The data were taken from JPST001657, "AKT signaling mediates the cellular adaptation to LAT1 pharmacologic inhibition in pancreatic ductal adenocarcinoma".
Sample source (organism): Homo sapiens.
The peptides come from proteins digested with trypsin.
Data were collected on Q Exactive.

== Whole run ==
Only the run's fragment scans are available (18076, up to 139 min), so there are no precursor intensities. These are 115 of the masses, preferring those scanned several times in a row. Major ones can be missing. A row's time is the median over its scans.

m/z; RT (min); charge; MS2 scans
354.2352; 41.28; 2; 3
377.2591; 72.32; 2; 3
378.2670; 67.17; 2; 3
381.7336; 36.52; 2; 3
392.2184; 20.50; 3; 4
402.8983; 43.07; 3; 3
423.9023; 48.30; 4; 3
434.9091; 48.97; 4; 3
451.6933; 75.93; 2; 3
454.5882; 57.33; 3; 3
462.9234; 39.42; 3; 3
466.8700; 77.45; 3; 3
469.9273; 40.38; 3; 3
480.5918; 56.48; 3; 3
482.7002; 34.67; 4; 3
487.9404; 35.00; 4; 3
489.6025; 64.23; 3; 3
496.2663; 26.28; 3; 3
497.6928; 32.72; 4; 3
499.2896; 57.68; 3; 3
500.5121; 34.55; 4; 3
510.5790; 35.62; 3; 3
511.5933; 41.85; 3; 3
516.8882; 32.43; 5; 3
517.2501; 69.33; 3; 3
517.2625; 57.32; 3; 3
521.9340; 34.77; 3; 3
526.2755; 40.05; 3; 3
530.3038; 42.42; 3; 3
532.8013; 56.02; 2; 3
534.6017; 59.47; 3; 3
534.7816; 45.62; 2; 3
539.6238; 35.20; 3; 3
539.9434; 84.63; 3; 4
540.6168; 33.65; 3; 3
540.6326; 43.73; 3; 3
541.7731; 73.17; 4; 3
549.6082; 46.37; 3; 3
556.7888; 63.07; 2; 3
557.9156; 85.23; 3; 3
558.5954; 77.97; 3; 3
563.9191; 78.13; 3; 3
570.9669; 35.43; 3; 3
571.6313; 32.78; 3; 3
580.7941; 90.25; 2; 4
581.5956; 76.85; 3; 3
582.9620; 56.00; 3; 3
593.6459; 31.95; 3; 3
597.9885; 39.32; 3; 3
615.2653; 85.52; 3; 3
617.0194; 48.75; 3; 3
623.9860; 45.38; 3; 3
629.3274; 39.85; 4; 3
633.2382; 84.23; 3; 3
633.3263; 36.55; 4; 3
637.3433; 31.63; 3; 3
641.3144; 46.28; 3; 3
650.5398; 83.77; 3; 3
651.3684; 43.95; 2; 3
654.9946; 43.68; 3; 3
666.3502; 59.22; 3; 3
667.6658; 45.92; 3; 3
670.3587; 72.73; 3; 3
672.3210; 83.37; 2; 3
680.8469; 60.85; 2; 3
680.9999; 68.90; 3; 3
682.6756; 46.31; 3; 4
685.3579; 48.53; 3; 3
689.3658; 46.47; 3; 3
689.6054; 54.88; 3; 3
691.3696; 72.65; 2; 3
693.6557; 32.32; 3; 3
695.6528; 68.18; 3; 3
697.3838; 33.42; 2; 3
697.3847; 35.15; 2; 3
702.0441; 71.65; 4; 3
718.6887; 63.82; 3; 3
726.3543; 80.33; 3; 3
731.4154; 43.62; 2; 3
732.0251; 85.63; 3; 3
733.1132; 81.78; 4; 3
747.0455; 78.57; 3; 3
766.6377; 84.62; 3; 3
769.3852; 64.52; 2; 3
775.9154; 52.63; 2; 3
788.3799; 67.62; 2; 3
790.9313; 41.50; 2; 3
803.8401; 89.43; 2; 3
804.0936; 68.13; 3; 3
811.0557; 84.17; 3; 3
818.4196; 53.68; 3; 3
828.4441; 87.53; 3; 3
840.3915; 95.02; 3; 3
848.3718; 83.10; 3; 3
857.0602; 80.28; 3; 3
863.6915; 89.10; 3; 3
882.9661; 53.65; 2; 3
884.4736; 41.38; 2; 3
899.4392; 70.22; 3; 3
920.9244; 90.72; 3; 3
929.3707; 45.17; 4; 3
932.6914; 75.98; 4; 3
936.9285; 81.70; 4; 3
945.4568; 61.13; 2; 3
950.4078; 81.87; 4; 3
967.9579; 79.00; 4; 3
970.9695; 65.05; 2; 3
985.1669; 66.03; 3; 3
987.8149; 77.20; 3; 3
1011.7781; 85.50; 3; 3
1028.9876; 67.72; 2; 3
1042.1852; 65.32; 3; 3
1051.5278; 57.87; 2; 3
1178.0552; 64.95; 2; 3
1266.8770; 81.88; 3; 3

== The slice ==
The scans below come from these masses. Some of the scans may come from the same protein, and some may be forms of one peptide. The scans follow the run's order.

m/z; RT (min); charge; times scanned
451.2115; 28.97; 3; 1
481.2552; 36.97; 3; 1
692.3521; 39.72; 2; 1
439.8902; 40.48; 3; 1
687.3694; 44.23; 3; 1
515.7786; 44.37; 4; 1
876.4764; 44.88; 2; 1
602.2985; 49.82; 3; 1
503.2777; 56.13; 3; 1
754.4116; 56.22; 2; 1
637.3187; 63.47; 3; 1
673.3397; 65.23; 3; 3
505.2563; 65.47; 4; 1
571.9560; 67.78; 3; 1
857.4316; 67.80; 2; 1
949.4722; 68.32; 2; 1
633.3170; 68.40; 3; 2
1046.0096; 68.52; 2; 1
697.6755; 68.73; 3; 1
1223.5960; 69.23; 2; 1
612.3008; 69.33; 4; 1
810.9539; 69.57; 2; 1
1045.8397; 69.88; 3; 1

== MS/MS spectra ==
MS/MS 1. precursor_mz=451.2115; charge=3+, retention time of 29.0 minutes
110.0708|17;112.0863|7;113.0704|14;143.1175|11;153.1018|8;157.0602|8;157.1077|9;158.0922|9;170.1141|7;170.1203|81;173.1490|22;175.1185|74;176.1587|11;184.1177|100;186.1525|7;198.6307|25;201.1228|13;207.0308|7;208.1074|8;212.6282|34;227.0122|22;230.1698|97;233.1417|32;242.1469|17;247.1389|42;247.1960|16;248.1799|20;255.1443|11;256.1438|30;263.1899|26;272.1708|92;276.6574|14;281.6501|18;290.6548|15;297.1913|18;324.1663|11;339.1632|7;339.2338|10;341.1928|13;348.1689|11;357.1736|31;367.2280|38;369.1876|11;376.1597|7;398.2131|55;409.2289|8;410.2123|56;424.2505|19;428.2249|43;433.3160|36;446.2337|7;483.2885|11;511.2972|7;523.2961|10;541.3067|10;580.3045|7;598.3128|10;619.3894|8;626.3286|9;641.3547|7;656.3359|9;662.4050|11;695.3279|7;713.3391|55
Proposed sequence: [TMT6plex]-HGSSDISS[Phospho]PR (98%)
Source protein: BUD13 homolog (BUD13, Q9BRD0)
Labelled peaks: 175.1185: y1, 272.1708: y2, 367.2280: b1, 184.1177: b1++, 424.2505: b2, 212.6282: b2++, 256.1438: b3++, 598.3128: b4, 713.3391: b5, 357.1736: b5++, 157.1077: y1-H2O, 158.0922: y1-NH3, 255.1443: y2-NH3, 341.1928: y3-H3PO4, 428.2249: y4-H3PO4, 541.3067: y5-H3PO4, 656.3359: y6-H3PO4, 247.1389: b3-H2O++, 580.3045: b4-H2O, 290.6548: b4-H2O++, 695.3279: b5-H2O, 348.1689: b5-H2O++, 339.2338: a1, 483.2885: a3, 201.1228: IS internal, 110.0708: Imm-H, 112.0863: Imm-R-NH3, 230.1698: whole tag

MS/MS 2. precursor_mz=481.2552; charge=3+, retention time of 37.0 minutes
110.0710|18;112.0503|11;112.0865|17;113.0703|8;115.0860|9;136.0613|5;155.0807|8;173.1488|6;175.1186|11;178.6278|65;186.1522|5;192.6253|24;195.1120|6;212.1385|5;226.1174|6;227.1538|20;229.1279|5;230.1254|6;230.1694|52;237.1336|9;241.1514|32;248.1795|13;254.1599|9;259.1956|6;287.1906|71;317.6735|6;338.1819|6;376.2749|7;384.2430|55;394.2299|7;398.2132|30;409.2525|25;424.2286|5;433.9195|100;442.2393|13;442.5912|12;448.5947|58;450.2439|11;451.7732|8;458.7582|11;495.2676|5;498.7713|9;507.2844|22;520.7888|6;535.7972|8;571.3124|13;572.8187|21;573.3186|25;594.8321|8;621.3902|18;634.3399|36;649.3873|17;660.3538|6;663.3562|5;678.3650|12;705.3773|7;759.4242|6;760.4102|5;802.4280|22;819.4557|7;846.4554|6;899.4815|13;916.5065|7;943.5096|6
Proposed sequence: [TMT6plex]-GPPPAPRPTS[Phospho]R (65%); [TMT6plex]-GPPPAPRPT[Phospho]SR (35%)
These differ only in where the modification sits.
Source protein: RNA-binding protein FXR2 (FXR2, P51116)
Labelled peaks, taking the likeliest candidate: 175.1186: y1, 287.1906: b1, 384.2430: b2, 649.3873: b5, 451.7732: b7++, 442.2393: y4-H3PO4, 259.1956: a1, 621.3902: a5, 448.5947: prec-H3PO4+++, 112.0865: Imm-R-NH3, 230.1694: whole tag

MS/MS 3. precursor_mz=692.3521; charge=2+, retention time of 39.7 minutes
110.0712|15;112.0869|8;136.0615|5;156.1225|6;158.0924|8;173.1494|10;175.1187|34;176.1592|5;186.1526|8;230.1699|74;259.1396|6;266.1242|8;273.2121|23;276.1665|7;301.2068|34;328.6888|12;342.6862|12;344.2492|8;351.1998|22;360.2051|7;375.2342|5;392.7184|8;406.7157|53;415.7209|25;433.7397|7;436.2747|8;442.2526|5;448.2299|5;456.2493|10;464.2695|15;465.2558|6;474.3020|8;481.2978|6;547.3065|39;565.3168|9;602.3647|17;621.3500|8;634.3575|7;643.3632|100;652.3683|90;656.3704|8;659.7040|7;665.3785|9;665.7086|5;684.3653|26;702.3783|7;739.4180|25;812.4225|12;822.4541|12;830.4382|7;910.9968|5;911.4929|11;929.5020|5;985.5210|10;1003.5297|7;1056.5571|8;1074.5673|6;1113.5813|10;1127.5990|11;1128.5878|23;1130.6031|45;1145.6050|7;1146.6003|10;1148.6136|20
Proposed sequence: [TMT6plex]-AYT[Phospho]HQVVTR (99%)
Source protein: Cyclin-dependent kinase 7 (CDK7, P50613)
Labelled peaks: 175.1187: y1, 276.1665: y2, 375.2342: y3, 474.3020: y4, 602.3647: y5, 739.4180: y6, 301.2068: b1, 464.2695: b2, 158.0924: y1-NH3, 259.1396: y2-NH3, 822.4541: y7-H3PO4, 985.5210: y8-H3PO4, 547.3065: b3-H3PO4, 684.3653: b4-H3PO4, 342.6862: b4-H3PO4++, 812.4225: b5-H3PO4, 406.7157: b5-H3PO4++, 911.4929: b6-H3PO4, 456.2493: b6-H3PO4++, 273.2121: a1, 436.2747: a2, 643.3632: prec-H3PO4++, 266.1242: HQ internal, 110.0712: Imm-H, 112.0869: Imm-R-NH3, 230.1699: whole tag

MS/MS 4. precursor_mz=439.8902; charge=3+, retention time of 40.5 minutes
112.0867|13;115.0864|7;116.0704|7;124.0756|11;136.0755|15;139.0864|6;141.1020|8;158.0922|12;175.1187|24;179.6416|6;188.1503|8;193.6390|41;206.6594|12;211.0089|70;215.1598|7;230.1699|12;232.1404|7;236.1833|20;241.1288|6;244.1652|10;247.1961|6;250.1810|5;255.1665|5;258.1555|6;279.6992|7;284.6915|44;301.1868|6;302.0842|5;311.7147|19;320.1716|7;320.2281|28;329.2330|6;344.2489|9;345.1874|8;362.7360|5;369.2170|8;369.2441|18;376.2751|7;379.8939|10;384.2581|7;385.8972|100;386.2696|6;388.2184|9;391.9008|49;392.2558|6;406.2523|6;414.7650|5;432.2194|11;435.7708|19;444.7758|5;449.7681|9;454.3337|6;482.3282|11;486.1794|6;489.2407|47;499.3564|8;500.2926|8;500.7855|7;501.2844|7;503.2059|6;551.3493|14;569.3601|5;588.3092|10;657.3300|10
Proposed sequence: [TMT6plex]-RLS[Phospho]VGSSM[Oxidation]R (90%)
Source protein: Large neutral amino acids transporter small subunit 4 (SLC43A2, Q8N370)
Labelled peaks: 175.1187: y1, 386.2696: b1, 193.6390: b1++, 499.3564: b2, 250.1810: b2++, 158.0922: y1-NH3, 258.1555: y2-CH4SO, 345.1874: y3-CH4SO, 432.2194: y4-CH4SO, 489.2407: y5-CH4SO, 588.3092: y6-CH4SO, 482.3282: b2-NH3, 284.6915: b3-H3PO4++, 362.7360: b5-H3PO4++, 406.2523: b6-H3PO4++, 449.7681: b7-H3PO4++, 112.0867: Imm-R-NH3, 230.1699: whole tag

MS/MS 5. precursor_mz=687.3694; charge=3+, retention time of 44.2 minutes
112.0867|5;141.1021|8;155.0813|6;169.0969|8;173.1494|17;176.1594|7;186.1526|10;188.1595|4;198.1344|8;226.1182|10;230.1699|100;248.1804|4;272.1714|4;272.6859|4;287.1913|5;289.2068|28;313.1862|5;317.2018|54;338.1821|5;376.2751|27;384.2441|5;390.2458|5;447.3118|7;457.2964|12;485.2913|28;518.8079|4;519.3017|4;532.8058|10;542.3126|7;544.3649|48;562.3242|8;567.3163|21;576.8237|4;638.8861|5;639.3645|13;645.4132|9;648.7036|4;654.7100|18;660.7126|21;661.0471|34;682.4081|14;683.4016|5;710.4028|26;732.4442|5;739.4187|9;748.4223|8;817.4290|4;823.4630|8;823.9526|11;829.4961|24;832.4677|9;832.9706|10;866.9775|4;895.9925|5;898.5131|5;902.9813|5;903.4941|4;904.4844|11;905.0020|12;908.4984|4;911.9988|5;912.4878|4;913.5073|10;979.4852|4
Proposed sequence: [TMT6plex]-SPAPGAPTRS[Phospho]PSTPAK[TMT6plex] (99%)
Source protein: Myb-binding protein 1A (MYBBP1A, Q9BQG0)
Labelled peaks: 376.2751: y1, 447.3118: y2, 544.3649: y3, 272.6859: y3++, 645.4132: y4, 732.4442: y5, 829.4961: y6, 317.2018: b1, 485.2913: b3, 639.3645: b5, 710.4028: b6, 908.4984: b8, 532.8058: b9++, 898.5131: y7-H3PO4, 739.4187: y13-H3PO4++, 823.4630: y15-H3PO4++, 567.3163: b10-H3PO4++, 289.2068: a1, 457.2964: a3, 682.4081: a6, 654.7100: prec-H3PO4+++, 141.1021: PA-CO internal, 155.0813: PG internal, 169.0969: PA internal, 226.1182: APG internal, 112.0867: Imm-R-NH3, 230.1699: whole tag

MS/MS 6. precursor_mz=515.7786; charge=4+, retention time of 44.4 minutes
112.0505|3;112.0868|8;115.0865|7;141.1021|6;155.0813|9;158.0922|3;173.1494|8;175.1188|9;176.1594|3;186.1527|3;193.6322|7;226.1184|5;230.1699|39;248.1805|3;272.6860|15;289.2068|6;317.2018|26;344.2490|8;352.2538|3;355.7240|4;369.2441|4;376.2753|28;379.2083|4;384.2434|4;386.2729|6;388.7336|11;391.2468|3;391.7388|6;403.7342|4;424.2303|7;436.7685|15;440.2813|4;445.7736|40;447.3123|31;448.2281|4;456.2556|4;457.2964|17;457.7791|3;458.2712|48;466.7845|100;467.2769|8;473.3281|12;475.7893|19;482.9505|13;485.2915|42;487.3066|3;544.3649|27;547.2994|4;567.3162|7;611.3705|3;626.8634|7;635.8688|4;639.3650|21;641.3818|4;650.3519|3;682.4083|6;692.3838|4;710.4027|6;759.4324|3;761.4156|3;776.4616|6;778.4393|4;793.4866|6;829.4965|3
Same neutral mass as scan 5, in a different charge state and at about the same time. The peaks in common include scan 5's b3, b5, b6, y1, y2, y3, y3++ and y6.
Proposed sequence: [TMT6plex]-SPAPGAPTRS[Phospho]PSTPAK[TMT6plex] (75%); [TMT6plex]-SPAPGAPT[Phospho]RSPSTPAK[TMT6plex] (20%)
These differ only in where the modification sits.
Source protein: Myb-binding protein 1A (MYBBP1A, Q9BQG0)
Labelled peaks, taking the likeliest candidate: 376.2753: y1, 447.3123: y2, 544.3649: y3, 272.6860: y3++, 829.4965: y6, 317.2018: b1, 485.2915: b3, 639.3650: b5, 710.4027: b6, 626.8634: y10-H3PO4++, 467.2769: b3-H2O, 567.3162: b10-H3PO4++, 289.2068: a1, 457.2964: a3, 611.3705: a5, 682.4083: a6, 226.1184: APG internal, 112.0868: Imm-R-NH3, 230.1699: whole tag

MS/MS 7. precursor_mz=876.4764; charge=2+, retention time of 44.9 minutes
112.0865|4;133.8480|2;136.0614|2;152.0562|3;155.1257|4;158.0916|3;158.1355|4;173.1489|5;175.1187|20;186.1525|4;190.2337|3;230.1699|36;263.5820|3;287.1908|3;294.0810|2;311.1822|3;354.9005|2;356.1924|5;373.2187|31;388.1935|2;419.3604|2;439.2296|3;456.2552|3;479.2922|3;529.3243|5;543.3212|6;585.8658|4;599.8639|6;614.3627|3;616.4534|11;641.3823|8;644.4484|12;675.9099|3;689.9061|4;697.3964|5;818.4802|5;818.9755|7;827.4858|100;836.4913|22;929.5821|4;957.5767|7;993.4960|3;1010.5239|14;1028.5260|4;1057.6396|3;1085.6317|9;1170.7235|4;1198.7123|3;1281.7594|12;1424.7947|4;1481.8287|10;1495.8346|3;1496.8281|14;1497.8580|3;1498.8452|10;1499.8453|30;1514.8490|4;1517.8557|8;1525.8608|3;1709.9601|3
Proposed sequence: [TMT6plex]-GK[TMT6plex]PSEQLT[Phospho]PTR (99%)
Source protein: Genetic suppressor element 1 (GSE1, Q14687)
Labelled peaks: 175.1187: y1, 373.2187: y3, 287.1908: b1, 644.4484: b2, 957.5767: b5, 479.2922: b5++, 1085.6317: b6, 543.3212: b6++, 1198.7123: b7, 599.8639: b7++, 158.0916: y1-NH3, 356.1924: y3-NH3, 456.2552: y4-H3PO4, 697.3964: y6-H3PO4, 1010.5239: y9-H3PO4, 1281.7594: b8-H3PO4, 641.3823: b8-H3PO4++, 689.9061: b9-H3PO4++, 616.4534: a2, 929.5821: a5, 1057.6396: a6, 1170.7235: a7, 827.4858: prec-H3PO4++, 112.0865: Imm-R-NH3, 230.1699: whole tag

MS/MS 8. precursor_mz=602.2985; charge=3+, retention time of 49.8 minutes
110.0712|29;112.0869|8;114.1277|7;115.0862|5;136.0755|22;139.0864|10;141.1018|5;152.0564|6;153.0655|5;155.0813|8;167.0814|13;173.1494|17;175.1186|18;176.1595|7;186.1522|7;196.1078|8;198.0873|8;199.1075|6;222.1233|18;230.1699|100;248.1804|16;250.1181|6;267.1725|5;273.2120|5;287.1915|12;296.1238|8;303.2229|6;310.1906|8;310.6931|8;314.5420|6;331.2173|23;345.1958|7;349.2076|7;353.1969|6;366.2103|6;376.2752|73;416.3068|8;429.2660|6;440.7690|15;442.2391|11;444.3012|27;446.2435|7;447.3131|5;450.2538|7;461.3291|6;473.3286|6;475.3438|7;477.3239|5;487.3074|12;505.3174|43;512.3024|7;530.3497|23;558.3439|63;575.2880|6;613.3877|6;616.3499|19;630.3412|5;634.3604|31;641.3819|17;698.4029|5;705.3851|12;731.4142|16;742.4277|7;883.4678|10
Proposed sequence: [TMT6plex]-TLNM[Oxidation]TTS[Phospho]PEEK[TMT6plex] (60%); [TMT6plex]-TLNM[Oxidation]T[Phospho]TSPEEK[TMT6plex] (25%); [TMT6plex]-TLNM[Oxidation]TT[Phospho]SPEEK[TMT6plex] (15%)
These differ only in where the modification sits.
Source protein: GMP synthase [glutamine-hydrolyzing] (GMPS, P49915)
Labelled peaks, taking the likeliest candidate: 376.2752: y1, 505.3174: y2, 634.3604: y3, 731.4142: y4, 366.2103: y4++, 331.2173: b1, 444.3012: b2, 558.3439: b3, 705.3851: b4, 487.3074: y2-H2O, 616.3499: y3-H2O, 575.2880: y8-H3PO4++, 641.3819: b4-CH4SO, 742.4277: b5-CH4SO, 303.2229: a1, 416.3068: a2, 530.3497: a3, 230.1699: whole tag

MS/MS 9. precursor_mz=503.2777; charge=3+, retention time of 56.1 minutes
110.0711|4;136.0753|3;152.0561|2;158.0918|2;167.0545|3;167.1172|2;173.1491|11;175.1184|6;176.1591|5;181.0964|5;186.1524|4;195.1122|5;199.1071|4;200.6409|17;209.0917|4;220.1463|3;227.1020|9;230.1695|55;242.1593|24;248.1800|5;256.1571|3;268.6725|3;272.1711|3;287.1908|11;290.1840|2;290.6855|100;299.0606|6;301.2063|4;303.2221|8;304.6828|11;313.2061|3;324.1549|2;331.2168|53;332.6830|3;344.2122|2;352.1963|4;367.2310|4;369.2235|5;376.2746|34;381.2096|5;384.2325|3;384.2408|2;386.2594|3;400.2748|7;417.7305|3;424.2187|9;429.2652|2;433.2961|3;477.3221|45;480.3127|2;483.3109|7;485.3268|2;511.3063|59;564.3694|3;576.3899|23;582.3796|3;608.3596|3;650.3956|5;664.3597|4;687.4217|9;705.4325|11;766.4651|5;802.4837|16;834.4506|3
Proposed sequence: [TMT6plex]-TPT[Phospho]PPEVTK[TMT6plex] (99%)
Source protein: Spindle and kinetochore-associated protein 3 (SKA3, Q8IX90)
Labelled peaks: 376.2746: y1, 477.3221: y2, 576.3899: y3, 705.4325: y4, 802.4837: y5, 331.2168: b1, 687.4217: y4-H2O, 344.2122: y4-H2O++, 511.3063: b3-H3PO4, 608.3596: b4-H3PO4, 834.4506: b6-H3PO4, 303.2221: a1, 400.2748: a2, 167.1172: PP-CO internal, 195.1122: PP internal, 199.1071: PE-CO internal, 209.0917: PE-H2O internal, 227.1020: PE internal, 324.1549: PPE internal, 230.1695: whole tag

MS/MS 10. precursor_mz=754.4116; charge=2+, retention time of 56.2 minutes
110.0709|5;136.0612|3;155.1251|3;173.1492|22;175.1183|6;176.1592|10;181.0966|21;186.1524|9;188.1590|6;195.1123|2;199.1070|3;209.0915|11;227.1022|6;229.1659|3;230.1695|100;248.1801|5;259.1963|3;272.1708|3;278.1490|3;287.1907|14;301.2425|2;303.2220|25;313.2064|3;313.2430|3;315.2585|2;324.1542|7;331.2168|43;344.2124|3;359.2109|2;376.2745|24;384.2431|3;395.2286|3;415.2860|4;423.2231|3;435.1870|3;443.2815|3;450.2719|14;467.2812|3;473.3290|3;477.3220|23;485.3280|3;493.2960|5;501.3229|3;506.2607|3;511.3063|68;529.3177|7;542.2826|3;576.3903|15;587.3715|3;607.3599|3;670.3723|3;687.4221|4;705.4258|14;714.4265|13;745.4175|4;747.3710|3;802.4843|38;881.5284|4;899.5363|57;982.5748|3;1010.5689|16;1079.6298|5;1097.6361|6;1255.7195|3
Same neutral mass as scan 9, at another charge and at about the same time. Shared peaks include scan 9's b1, y1, y2, y3, y4 and y5.
Proposed sequence: [TMT6plex]-TPT[Phospho]PPEVTK[TMT6plex] (95%); [TMT6plex]-T[Phospho]PTPPEVTK[TMT6plex] (5%)
These differ only in where the modification sits.
Source protein: Spindle and kinetochore-associated protein 3 (SKA3, Q8IX90)
Labelled peaks, taking the likeliest candidate: 376.2745: y1, 477.3220: y2, 576.3903: y3, 705.4258: y4, 802.4843: y5, 899.5363: y6, 450.2719: y6++, 331.2168: b1, 687.4221: y4-H2O, 344.2124: y4-H2O++, 881.5284: y6-H2O, 982.5748: y7-H3PO4, 1079.6298: y8-H3PO4, 511.3063: b3-H3PO4, 303.2220: a1, 195.1123: PP internal, 199.1070: PE-CO internal, 209.0915: PE-H2O internal, 227.1022: PE internal, 324.1542: PPE internal, 423.2231: PPEV internal, 230.1695: whole tag

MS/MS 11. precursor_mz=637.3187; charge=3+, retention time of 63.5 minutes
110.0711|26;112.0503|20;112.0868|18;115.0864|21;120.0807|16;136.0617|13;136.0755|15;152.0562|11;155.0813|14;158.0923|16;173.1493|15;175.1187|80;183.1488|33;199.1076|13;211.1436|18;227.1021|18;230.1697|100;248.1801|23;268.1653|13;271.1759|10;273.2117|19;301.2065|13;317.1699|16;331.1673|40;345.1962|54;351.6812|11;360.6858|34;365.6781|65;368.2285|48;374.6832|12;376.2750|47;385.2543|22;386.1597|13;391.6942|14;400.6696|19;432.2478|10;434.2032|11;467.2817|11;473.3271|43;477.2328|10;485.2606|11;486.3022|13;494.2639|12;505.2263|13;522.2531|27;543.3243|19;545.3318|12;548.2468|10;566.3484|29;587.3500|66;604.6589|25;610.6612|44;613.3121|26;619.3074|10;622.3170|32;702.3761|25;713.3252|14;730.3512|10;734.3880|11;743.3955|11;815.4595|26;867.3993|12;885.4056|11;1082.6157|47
Proposed sequence: [TMT6plex]-DC[Carbamidomethyl]RS[Phospho]PGLLDTTPIR (99%)
Source protein: Structure-specific endonuclease subunit SLX4 (SLX4, Q8IY92)
Labelled peaks: 175.1187: y1, 385.2543: y3, 486.3022: y4, 587.3500: y5, 702.3761: y6, 815.4595: y7, 1082.6157: y10, 345.1962: b1, 505.2263: b2, 331.1673: b3++, 548.2468: b7++, 158.0923: y1-NH3, 271.1759: y2-NH3, 368.2285: y3-NH3, 734.3880: y13-H3PO4++, 730.3512: b4-H3PO4, 365.6781: b4-H3PO4++, 613.3121: b9-H3PO4++, 477.2328: a2, 604.6589: prec-H3PO4+++, 155.0813: PG internal, 183.1488: PI-CO internal, 199.1076: TP internal, 211.1436: PI internal, 268.1653: PGL internal, 112.0868: Imm-R-NH3, 230.1697: whole tag

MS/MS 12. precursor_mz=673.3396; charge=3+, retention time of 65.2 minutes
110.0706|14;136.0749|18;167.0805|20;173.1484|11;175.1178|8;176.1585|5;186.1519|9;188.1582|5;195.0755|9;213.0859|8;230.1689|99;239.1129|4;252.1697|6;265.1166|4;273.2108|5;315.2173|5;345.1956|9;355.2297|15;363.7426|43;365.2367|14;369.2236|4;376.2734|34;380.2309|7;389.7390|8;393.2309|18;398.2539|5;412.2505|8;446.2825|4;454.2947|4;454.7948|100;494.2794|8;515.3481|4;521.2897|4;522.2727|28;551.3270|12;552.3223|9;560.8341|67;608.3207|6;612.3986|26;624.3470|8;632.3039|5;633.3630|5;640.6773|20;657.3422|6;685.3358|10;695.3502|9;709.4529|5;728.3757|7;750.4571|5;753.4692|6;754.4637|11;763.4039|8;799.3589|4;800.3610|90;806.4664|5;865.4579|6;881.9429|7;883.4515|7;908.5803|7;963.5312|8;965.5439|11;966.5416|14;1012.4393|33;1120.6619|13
Proposed sequence: [TMT6plex]-YEYDPDIS[Phospho]PPRK[TMT6plex] (99%)
Source protein: BUD13 homolog (BUD13, Q9BRD0)
Labelled peaks: 376.2734: y1, 315.2173: y3++, 363.7426: y4++, 393.2309: b1, 522.2727: b2, 685.3358: b3, 800.3610: b4, 1012.4393: b6, 515.3481: y2-NH3, 612.3986: y3-NH3, 709.4529: y4-NH3, 355.2297: y4-NH3++, 398.2539: y5-H3PO4++, 908.5803: y6-H3PO4, 454.7948: y6-H3PO4++, 1120.6619: y8-H3PO4, 560.8341: y8-H3PO4++, 365.2367: a1, 494.2794: a2, 657.3422: a3, 640.6773: prec-H3PO4+++, 213.0859: DP internal, 136.0749: Imm-Y, 230.1689: whole tag

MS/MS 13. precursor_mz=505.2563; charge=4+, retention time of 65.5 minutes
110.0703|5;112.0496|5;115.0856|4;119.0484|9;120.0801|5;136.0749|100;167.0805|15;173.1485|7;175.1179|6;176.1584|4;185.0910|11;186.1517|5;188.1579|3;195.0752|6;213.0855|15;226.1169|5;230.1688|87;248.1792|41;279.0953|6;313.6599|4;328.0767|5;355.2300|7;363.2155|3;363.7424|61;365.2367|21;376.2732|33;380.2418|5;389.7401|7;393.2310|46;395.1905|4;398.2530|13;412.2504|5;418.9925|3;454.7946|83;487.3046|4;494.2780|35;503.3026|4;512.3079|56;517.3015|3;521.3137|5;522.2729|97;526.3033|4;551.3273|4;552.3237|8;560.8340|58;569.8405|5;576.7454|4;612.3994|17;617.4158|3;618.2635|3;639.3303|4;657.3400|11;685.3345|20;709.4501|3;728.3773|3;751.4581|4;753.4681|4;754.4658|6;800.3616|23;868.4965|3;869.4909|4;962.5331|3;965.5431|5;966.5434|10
The same neutral mass as scan 12, at another charge and at about the same time. Recurring here: scan 12's b1, b2, b3, b4, y1 and y4++.
Proposed sequence: [TMT6plex]-YEYDPDIS[Phospho]PPRK[TMT6plex] (99%)
Source protein: BUD13 homolog (BUD13, Q9BRD0)
Labelled peaks: 376.2732: y1, 363.7424: y4++, 393.2310: b1, 522.2729: b2, 685.3345: b3, 800.3616: b4, 612.3994: y3-NH3, 709.4501: y4-NH3, 355.2300: y4-NH3++, 398.2530: y5-H3PO4++, 454.7946: y6-H3PO4++, 512.3079: y7-H3PO4++, 560.8340: y8-H3PO4++, 365.2367: a1, 494.2780: a2, 657.3400: a3, 185.0910: DP-CO internal, 213.0855: DP internal, 279.0953: YD internal, 136.0749: Imm-Y, 230.1688: whole tag

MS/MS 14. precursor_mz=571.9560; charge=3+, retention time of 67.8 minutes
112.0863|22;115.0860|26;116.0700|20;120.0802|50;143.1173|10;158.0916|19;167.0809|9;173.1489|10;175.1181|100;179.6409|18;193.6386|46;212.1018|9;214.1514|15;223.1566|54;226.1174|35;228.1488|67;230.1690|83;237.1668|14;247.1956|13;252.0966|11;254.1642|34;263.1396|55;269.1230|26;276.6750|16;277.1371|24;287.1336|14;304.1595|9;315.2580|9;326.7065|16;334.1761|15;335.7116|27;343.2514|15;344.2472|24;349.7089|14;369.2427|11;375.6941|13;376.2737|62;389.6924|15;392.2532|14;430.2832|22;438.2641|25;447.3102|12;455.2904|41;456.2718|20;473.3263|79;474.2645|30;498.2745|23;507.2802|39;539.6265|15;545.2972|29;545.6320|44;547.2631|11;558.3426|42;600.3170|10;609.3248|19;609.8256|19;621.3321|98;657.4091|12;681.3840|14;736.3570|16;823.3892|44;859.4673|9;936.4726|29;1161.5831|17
Proposed sequence: [TMT6plex]-RS[Phospho]PQLSDFGLER (99%)
Source protein: Spindle and kinetochore-associated protein 3 (SKA3, Q8IX90)
Labelled peaks: 175.1181: y1, 304.1595: y2, 474.2645: y4, 621.3321: y5, 736.3570: y6, 823.3892: y7, 936.4726: y8, 1161.5831: y10, 193.6386: b1++, 277.1371: b2++, 389.6924: b4++, 547.2631: b7++, 158.0916: y1-NH3, 287.1336: y2-NH3, 455.2904: b2-H3PO4, 228.1488: b2-H3PO4++, 276.6750: b3-H3PO4++, 498.2745: b7-H3PO4++, 600.3170: b9-H3PO4++, 112.0863: Imm-R-NH3, 120.0802: Imm-F, 230.1690: whole tag

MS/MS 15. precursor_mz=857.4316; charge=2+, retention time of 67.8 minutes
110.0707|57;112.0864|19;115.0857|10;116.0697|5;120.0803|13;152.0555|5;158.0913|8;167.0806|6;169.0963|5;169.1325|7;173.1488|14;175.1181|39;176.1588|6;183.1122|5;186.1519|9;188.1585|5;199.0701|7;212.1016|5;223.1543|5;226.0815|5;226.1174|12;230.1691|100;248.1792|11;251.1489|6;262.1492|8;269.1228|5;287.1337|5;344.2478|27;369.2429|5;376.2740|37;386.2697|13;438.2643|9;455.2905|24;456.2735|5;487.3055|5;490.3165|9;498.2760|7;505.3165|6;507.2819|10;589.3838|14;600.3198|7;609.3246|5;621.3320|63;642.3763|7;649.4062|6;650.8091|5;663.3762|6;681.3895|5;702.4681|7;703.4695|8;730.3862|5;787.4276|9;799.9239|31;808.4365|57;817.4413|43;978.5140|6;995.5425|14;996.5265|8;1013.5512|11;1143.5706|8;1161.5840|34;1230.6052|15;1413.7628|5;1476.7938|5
Same neutral mass as scan 14, at another charge and at about the same time. Shared peaks include that scan's y1, y5 and y10.
Proposed sequence: [TMT6plex]-RS[Phospho]PQLSDFGLER (85%); [TMT6plex]-RSPQLS[Phospho]DFGLER (15%)
These differ only in where the modification sits.
Source protein: Spindle and kinetochore-associated protein 3 (SKA3, Q8IX90)
Labelled peaks, taking the likeliest candidate: 175.1181: y1, 621.3320: y5, 1161.5840: y10, 386.2697: b1, 158.0913: y1-NH3, 287.1337: y2-NH3, 1143.5706: y10-H2O, 1230.6052: y11-H3PO4, 455.2905: b2-H3PO4, 995.5425: b7-H3PO4, 498.2760: b7-H3PO4++, 600.3198: b9-H3PO4++, 808.4365: prec-H3PO4++, 112.0864: Imm-R-NH3, 120.0803: Imm-F, 230.1691: whole tag

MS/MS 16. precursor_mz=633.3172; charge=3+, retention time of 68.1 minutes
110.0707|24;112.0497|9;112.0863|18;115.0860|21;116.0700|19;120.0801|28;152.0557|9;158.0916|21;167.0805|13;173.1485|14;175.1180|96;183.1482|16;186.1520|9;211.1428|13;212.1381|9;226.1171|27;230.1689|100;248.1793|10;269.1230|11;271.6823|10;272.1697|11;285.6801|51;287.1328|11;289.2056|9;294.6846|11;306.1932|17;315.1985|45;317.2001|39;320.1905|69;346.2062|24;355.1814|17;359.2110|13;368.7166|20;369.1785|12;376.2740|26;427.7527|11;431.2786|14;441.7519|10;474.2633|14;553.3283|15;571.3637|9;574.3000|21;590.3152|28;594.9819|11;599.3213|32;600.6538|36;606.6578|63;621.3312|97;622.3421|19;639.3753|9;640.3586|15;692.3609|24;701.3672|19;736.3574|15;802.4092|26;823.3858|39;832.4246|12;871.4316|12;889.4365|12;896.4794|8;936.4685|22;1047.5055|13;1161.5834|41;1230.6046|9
Relative to scan 15, this peptide measures about 184.08 Da heavier. Shared peaks include that scan's y1, y5 and y10.
Proposed sequence: [TMT6plex]-SPRS[Phospho]PQLSDFGLER (99%)
Source protein: Spindle and kinetochore-associated protein 3 (SKA3, Q8IX90)
Labelled peaks: 175.1180: y1, 474.2633: y4, 621.3312: y5, 736.3574: y6, 823.3858: y7, 936.4685: y8, 1161.5834: y10, 317.2001: b1, 285.6801: b3++, 369.1785: b4++, 158.0916: y1-NH3, 287.1328: y2-NH3, 1047.5055: y9-NH3, 1230.6046: y11-H3PO4, 553.3283: b3-NH3, 639.3753: b4-H3PO4, 320.1905: b4-H3PO4++, 368.7166: b5-H3PO4++, 590.3152: b9-H3PO4++, 692.3609: b11-H3PO4++, 289.2056: a1, 600.6538: prec-H3PO4+++, 226.1171: PQ internal, 112.0863: Imm-R-NH3, 120.0801: Imm-F, 230.1689: whole tag

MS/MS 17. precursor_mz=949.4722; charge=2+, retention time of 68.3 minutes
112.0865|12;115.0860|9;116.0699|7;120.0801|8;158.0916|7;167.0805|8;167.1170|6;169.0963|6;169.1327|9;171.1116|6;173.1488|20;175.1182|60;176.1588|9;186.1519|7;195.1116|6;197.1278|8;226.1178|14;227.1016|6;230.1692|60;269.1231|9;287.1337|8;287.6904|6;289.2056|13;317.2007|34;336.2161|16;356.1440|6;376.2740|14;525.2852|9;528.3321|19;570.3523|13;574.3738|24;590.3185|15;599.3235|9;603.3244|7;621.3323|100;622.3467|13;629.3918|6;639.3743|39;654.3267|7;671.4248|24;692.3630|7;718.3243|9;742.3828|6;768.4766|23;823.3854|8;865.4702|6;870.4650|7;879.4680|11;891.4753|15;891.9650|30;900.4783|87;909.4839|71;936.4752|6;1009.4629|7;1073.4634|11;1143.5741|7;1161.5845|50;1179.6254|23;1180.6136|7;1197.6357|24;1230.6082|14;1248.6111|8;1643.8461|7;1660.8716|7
Same neutral mass as scan 16, in a different charge state and at about the same time. The peaks in common include that scan's b1, y1, y5, y7, y8 and y10.
Proposed sequence: [TMT6plex]-SPRS[Phospho]PQLSDFGLER (99%)
Source protein: Spindle and kinetochore-associated protein 3 (SKA3, Q8IX90)
Labelled peaks: 175.1182: y1, 621.3323: y5, 823.3854: y7, 936.4752: y8, 1161.5845: y10, 317.2007: b1, 570.3523: b3, 158.0916: y1-NH3, 287.1337: y2-NH3, 603.3244: y5-H2O, 1143.5741: y10-H2O, 1230.6082: y11-H3PO4, 742.3828: y13-H3PO4++, 639.3743: b4-H3PO4, 1179.6254: b9-H3PO4, 590.3185: b9-H3PO4++, 692.3630: b11-H3PO4++, 289.2056: a1, 900.4783: prec-H3PO4++, 171.1116: GL internal, 226.1178: PQ internal, 112.0865: Imm-R-NH3, 120.0801: Imm-F, 230.1692: whole tag

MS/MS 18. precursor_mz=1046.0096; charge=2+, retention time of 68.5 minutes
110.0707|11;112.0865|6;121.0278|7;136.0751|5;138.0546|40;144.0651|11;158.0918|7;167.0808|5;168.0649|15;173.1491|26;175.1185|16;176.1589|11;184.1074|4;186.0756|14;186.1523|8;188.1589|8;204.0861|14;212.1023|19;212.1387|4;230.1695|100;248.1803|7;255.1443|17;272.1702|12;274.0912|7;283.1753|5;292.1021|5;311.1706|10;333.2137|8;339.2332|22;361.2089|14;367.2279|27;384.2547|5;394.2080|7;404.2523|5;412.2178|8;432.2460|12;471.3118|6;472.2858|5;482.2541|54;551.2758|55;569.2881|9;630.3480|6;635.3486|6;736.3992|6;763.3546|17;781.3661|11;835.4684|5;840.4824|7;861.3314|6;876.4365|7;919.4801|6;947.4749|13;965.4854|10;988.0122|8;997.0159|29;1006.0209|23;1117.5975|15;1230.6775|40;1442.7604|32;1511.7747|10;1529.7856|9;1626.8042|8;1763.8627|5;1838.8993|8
Proposed sequence: [TMT6plex]-HDS[Phospho]PDLAPNVTYSLPR (99%)
Source protein: BUD13 homolog (BUD13, Q9BRD0)
Labelled peaks: 175.1185: y1, 272.1702: y2, 472.2858: y4, 635.3486: y5, 736.3992: y6, 835.4684: y7, 1117.5975: y10, 1230.6775: y11, 1442.7604: y13, 367.2279: b1, 482.2541: b2, 861.3314: b5, 158.0918: y1-NH3, 255.1443: y2-NH3, 1511.7747: y14-H3PO4, 1626.8042: y15-H3PO4, 551.2758: b3-H3PO4, 763.3546: b5-H3PO4, 876.4365: b6-H3PO4, 947.4749: b7-H3PO4, 339.2332: a1, 997.0159: prec-H3PO4++, 184.1074: PN-CO internal, 212.1023: PN internal, 311.1706: PNV internal, 412.2178: PNVT internal, 110.0707: Imm-H, 112.0865: Imm-R-NH3, 136.0751: Imm-Y, 230.1695: whole tag

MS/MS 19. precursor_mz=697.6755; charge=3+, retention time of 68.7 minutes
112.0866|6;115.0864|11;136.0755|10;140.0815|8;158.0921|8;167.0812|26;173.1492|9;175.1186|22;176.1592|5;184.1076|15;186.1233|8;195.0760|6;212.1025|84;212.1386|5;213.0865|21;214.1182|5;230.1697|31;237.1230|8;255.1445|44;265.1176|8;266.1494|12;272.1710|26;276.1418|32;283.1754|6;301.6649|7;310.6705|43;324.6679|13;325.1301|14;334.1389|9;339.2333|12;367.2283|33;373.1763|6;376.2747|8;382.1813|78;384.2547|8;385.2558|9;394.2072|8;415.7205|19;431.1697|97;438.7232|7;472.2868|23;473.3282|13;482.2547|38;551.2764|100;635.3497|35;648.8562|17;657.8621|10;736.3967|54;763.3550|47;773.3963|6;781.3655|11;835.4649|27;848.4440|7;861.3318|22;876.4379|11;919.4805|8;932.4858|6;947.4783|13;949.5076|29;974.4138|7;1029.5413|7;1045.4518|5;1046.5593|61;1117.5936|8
Same neutral mass as scan 18, in a different charge state and at about the same time. Recurring here: that scan's b5, y1, y2, y4, y5, y6, y7 and y10.
Proposed sequence: [TMT6plex]-HDS[Phospho]PDLAPNVTYSLPR (99%)
Source protein: BUD13 homolog (BUD13, Q9BRD0)
Labelled peaks: 175.1186: y1, 272.1710: y2, 385.2558: y3, 472.2868: y4, 635.3497: y5, 736.3967: y6, 835.4649: y7, 949.5076: y8, 1046.5593: y9, 1117.5936: y10, 367.2283: b1, 482.2547: b2, 325.1301: b3++, 861.3318: b5, 431.1697: b5++, 974.4138: b6, 1045.4518: b7, 158.0921: y1-NH3, 255.1445: y2-NH3, 932.4858: y8-NH3, 1029.5413: y9-NH3, 551.2764: b3-H3PO4, 276.1418: b3-H3PO4++, 324.6679: b4-H3PO4++, 763.3550: b5-H3PO4, 382.1813: b5-H3PO4++, 876.4379: b6-H3PO4, 438.7232: b6-H3PO4++, 947.4783: b7-H3PO4, 339.2333: a1, 184.1076: PN-CO internal, 186.1233: NV-CO internal, 212.1025: PN internal, 213.0865: PD internal, 214.1182: NV internal, 237.1230: TY-CO internal, 265.1176: TY internal, 112.0866: Imm-R-NH3, 136.0755: Imm-Y, 230.1697: whole tag

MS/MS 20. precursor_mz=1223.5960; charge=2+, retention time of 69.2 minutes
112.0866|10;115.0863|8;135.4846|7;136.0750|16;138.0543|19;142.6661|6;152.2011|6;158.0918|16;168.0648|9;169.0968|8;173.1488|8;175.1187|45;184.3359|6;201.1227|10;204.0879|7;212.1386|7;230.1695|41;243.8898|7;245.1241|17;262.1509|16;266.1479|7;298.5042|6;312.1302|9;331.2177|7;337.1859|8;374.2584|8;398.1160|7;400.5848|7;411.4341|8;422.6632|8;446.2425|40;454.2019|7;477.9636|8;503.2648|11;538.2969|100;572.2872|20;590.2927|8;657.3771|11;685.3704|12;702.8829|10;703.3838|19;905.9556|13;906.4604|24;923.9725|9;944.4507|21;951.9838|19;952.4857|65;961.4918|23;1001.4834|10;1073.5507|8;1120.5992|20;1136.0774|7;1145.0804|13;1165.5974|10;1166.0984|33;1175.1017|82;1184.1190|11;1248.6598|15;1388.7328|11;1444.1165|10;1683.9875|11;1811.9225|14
Proposed sequence: [TMT6plex]-TDGSIS[Phospho]GDRQPVTVADYISR (98%)
Source protein: RNA-binding protein FXR2 (FXR2, P51116)
Labelled peaks: 175.1187: y1, 262.1509: y2, 538.2969: y4, 1120.5992: y10, 1248.6598: y11, 702.8829: y12++, 331.2177: b1, 446.2425: b2, 503.2648: b3, 590.2927: b4, 703.3838: b5, 158.0918: y1-NH3, 245.1241: y2-NH3, 906.4604: y8-H2O, 951.9838: y18-H3PO4++, 572.2872: b4-H2O, 685.3704: b5-H2O, 944.4507: b8-H3PO4, 905.9556: b16-H3PO4++, 201.1227: SI internal, 112.0866: Imm-R-NH3, 136.0750: Imm-Y, 230.1695: whole tag

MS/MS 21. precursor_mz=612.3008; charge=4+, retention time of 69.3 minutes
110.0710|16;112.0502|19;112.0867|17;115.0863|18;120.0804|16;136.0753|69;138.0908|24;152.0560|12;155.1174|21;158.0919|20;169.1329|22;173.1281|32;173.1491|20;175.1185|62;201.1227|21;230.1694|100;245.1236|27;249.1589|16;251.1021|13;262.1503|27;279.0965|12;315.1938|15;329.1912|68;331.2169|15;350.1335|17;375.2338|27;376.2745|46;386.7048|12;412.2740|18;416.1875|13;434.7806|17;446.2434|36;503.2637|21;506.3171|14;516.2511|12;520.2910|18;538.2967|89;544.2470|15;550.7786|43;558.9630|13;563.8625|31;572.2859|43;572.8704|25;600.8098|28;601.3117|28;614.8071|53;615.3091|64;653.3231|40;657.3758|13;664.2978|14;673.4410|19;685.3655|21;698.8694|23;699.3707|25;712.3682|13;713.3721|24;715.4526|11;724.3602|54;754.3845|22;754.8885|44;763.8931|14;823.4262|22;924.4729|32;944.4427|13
Same neutral mass as scan 20, at another charge and at about the same time. A modification may sit on another residue here, which would move the fragments between the two sites. The peaks in common include scan 20's b1, b2, b3, y1, y2 and y4.
Proposed sequence: [TMT6plex]-TDGS[Phospho]ISGDRQPVTVADYISR (90%); [TMT6plex]-TDGSIS[Phospho]GDRQPVTVADYISR (10%)
These differ only in where the modification sits.
Source protein: RNA-binding protein FXR2 (FXR2, P51116)
Labelled peaks, taking the likeliest candidate: 175.1185: y1, 262.1503: y2, 375.2338: y3, 538.2967: y4, 653.3231: y5, 724.3602: y6, 823.4262: y7, 924.4729: y8, 331.2169: b1, 446.2434: b2, 503.2637: b3, 158.0919: y1-NH3, 245.1236: y2-NH3, 520.2910: y4-H2O, 572.2859: b4-H3PO4, 685.3655: b5-H3PO4, 944.4427: b8-H3PO4, 550.7786: b9-H3PO4++, 614.8071: b10-H3PO4++, 173.1281: IS-CO internal, 201.1227: IS internal, 251.1021: DY-CO internal, 279.0965: DY internal, 350.1335: ADY internal, 416.1875: SGDR internal, 112.0867: Imm-R-NH3, 136.0753: Imm-Y, 230.1694: whole tag, 615.3091: b10-H3PO4++ isotope

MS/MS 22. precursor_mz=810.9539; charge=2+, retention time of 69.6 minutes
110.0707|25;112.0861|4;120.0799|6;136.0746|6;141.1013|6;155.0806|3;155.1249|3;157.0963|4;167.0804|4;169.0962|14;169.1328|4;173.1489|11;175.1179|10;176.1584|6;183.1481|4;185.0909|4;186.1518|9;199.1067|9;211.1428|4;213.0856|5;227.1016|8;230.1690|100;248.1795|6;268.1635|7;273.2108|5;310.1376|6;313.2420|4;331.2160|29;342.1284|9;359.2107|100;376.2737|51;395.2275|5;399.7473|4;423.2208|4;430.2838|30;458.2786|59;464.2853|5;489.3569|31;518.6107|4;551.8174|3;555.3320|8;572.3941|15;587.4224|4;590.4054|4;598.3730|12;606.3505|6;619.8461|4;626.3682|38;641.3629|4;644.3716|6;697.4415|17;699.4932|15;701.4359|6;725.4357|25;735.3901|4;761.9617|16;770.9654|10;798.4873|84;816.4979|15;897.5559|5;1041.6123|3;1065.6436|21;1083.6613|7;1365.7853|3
Proposed sequence: [TMT6plex]-EVPAVPET[Phospho]LK[TMT6plex] (99%)
Source protein: Large ribosomal subunit protein uL30 (RPL7, P18124)
Labelled peaks: 376.2737: y1, 489.3569: y2, 359.2107: b1, 458.2786: b2, 555.3320: b3, 626.3682: b4, 725.4357: b5, 572.3941: y3-H3PO4, 701.4359: y4-H3PO4, 798.4873: y5-H3PO4, 399.7473: y5-H3PO4++, 897.5559: y6-H3PO4, 1065.6436: y8-H3PO4, 331.2160: a1, 430.2838: a2, 598.3730: a4, 697.4415: a5, 761.9617: prec-H3PO4++, 141.1013: PA-CO internal, 169.0962: PA internal, 199.1067: PE-CO internal, 227.1016: PE internal, 268.1635: VPA internal, 230.1690: whole tag

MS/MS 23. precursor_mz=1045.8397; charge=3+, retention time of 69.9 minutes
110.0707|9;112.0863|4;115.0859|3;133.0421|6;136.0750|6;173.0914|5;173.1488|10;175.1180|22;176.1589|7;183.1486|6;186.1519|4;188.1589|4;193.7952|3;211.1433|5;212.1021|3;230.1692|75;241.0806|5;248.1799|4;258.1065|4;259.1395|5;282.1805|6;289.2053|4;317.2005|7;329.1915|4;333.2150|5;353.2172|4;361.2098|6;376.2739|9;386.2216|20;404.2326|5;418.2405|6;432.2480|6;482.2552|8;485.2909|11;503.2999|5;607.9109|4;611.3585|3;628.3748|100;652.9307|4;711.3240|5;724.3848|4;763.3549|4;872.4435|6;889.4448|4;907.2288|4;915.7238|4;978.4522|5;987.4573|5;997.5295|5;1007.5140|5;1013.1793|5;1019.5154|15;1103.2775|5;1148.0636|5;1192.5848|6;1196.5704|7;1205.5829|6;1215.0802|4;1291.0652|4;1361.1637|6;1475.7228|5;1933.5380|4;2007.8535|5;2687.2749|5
Proposed sequence: [TMT6plex]-SSVQEEC[Carbamidomethyl]VS[Phospho]TISSSK[TMT6plex]DEDPLAATR as its M+1 isotope (20%); [TMT6plex]-SSVQEEC[Carbamidomethyl]VSTISS[Phospho]SK[TMT6plex]DEDPLAATR as its M+1 isotope (20%); [TMT6plex]-SSVQEEC[Carbamidomethyl]VSTIS[Phospho]SSK[TMT6plex]DEDPLAATR as its M+1 isotope (20%); [TMT6plex]-SSVQEEC[Carbamidomethyl]VSTISSS[Phospho]K[TMT6plex]DEDPLAATR as its M+1 isotope (15%)
These differ only in where the modification sits.
Source protein: tRNA methyltransferase 10 homolog C (TRMT10C, Q7L0Y3), if the peptide is right
Labelled peaks, taking the likeliest candidate: 175.1180: y1, 418.2405: y4, 628.3748: y6, 872.4435: y8, 317.2005: b1, 404.2326: b2, 503.2999: b3, 889.4448: b6, 259.1395: y2-NH3, 329.1915: y3-H2O, 386.2216: b2-H2O, 485.2909: b3-H2O, 289.2053: a1, 282.1805: PLA internal, 353.2172: PLAA internal, 112.0863: Imm-R-NH3, 133.0421: Imm-C(cam), 230.1692: whole tag

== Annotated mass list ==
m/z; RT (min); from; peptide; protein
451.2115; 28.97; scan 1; [TMT6plex]-HGSSDISS[Phospho]PR; BUD13
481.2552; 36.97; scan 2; [TMT6plex]-GPPPAPRPTS[Phospho]R (site uncertain); FXR2
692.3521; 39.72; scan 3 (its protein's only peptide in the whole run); [TMT6plex]-AYT[Phospho]HQVVTR; CDK7 (rests on one peptide)
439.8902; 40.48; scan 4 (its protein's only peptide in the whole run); [TMT6plex]-RLS[Phospho]VGSSM[Oxidation]R; SLC43A2 (rests on one peptide)
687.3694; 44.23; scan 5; [TMT6plex]-SPAPGAPTRS[Phospho]PSTPAK[TMT6plex]; MYBBP1A
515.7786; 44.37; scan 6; [TMT6plex]-SPAPGAPTRS[Phospho]PSTPAK[TMT6plex] (site uncertain); MYBBP1A
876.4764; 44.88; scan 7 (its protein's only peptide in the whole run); [TMT6plex]-GK[TMT6plex]PSEQLT[Phospho]PTR; GSE1 (rests on one peptide)
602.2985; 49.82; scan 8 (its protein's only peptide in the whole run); [TMT6plex]-TLNM[Oxidation]TTS[Phospho]PEEK[TMT6plex] (site uncertain); GMPS (rests on one peptide)
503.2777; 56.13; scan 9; [TMT6plex]-TPT[Phospho]PPEVTK[TMT6plex]; SKA3
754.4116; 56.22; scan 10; [TMT6plex]-TPT[Phospho]PPEVTK[TMT6plex] (site uncertain); SKA3
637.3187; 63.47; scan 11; [TMT6plex]-DC[Carbamidomethyl]RS[Phospho]PGLLDTTPIR; SLX4
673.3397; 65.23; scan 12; [TMT6plex]-YEYDPDIS[Phospho]PPRK[TMT6plex]; BUD13
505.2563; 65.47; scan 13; [TMT6plex]-YEYDPDIS[Phospho]PPRK[TMT6plex]; BUD13
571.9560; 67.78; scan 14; [TMT6plex]-RS[Phospho]PQLSDFGLER; SKA3
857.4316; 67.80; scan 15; [TMT6plex]-RS[Phospho]PQLSDFGLER (site uncertain); SKA3
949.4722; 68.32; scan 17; [TMT6plex]-SPRS[Phospho]PQLSDFGLER; SKA3
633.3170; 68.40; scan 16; [TMT6plex]-SPRS[Phospho]PQLSDFGLER; SKA3
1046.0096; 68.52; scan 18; [TMT6plex]-HDS[Phospho]PDLAPNVTYSLPR; BUD13
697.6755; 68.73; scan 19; [TMT6plex]-HDS[Phospho]PDLAPNVTYSLPR; BUD13
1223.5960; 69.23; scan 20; [TMT6plex]-TDGSIS[Phospho]GDRQPVTVADYISR; FXR2
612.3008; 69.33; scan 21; [TMT6plex]-TDGS[Phospho]ISGDRQPVTVADYISR (site uncertain); FXR2
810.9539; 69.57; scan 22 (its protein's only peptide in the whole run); [TMT6plex]-EVPAVPET[Phospho]LK[TMT6plex]; RPL7 (rests on one peptide)
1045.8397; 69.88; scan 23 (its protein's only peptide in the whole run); [TMT6plex]-SSVQEEC[Carbamidomethyl]VS[Phospho]TISSSK[TMT6plex]DEDPLAATR as its M+1 isotope (only a guess); TRMT10C, if the peptide is right (rests on one peptide)

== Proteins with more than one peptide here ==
- Scans 1, 12, 13, 18 and 19: 3 peptides of BUD13 homolog (BUD13, Q9BRD0). These scans cover residues 233-242, 269-284 and 318-329 of its 619 residues.
- Scans 2, 20 and 21: 2 peptides of RNA-binding protein FXR2 (FXR2, P51116). These scans cover residues 491-501 and 598-617 of its 673 residues.
- Scans 9, 10, 14, 15, 16 and 17: 3 peptides of Spindle and kinetochore-associated protein 3 (SKA3, Q8IX90). These scans cover residues 152-165 and 358-366 of its 412 residues.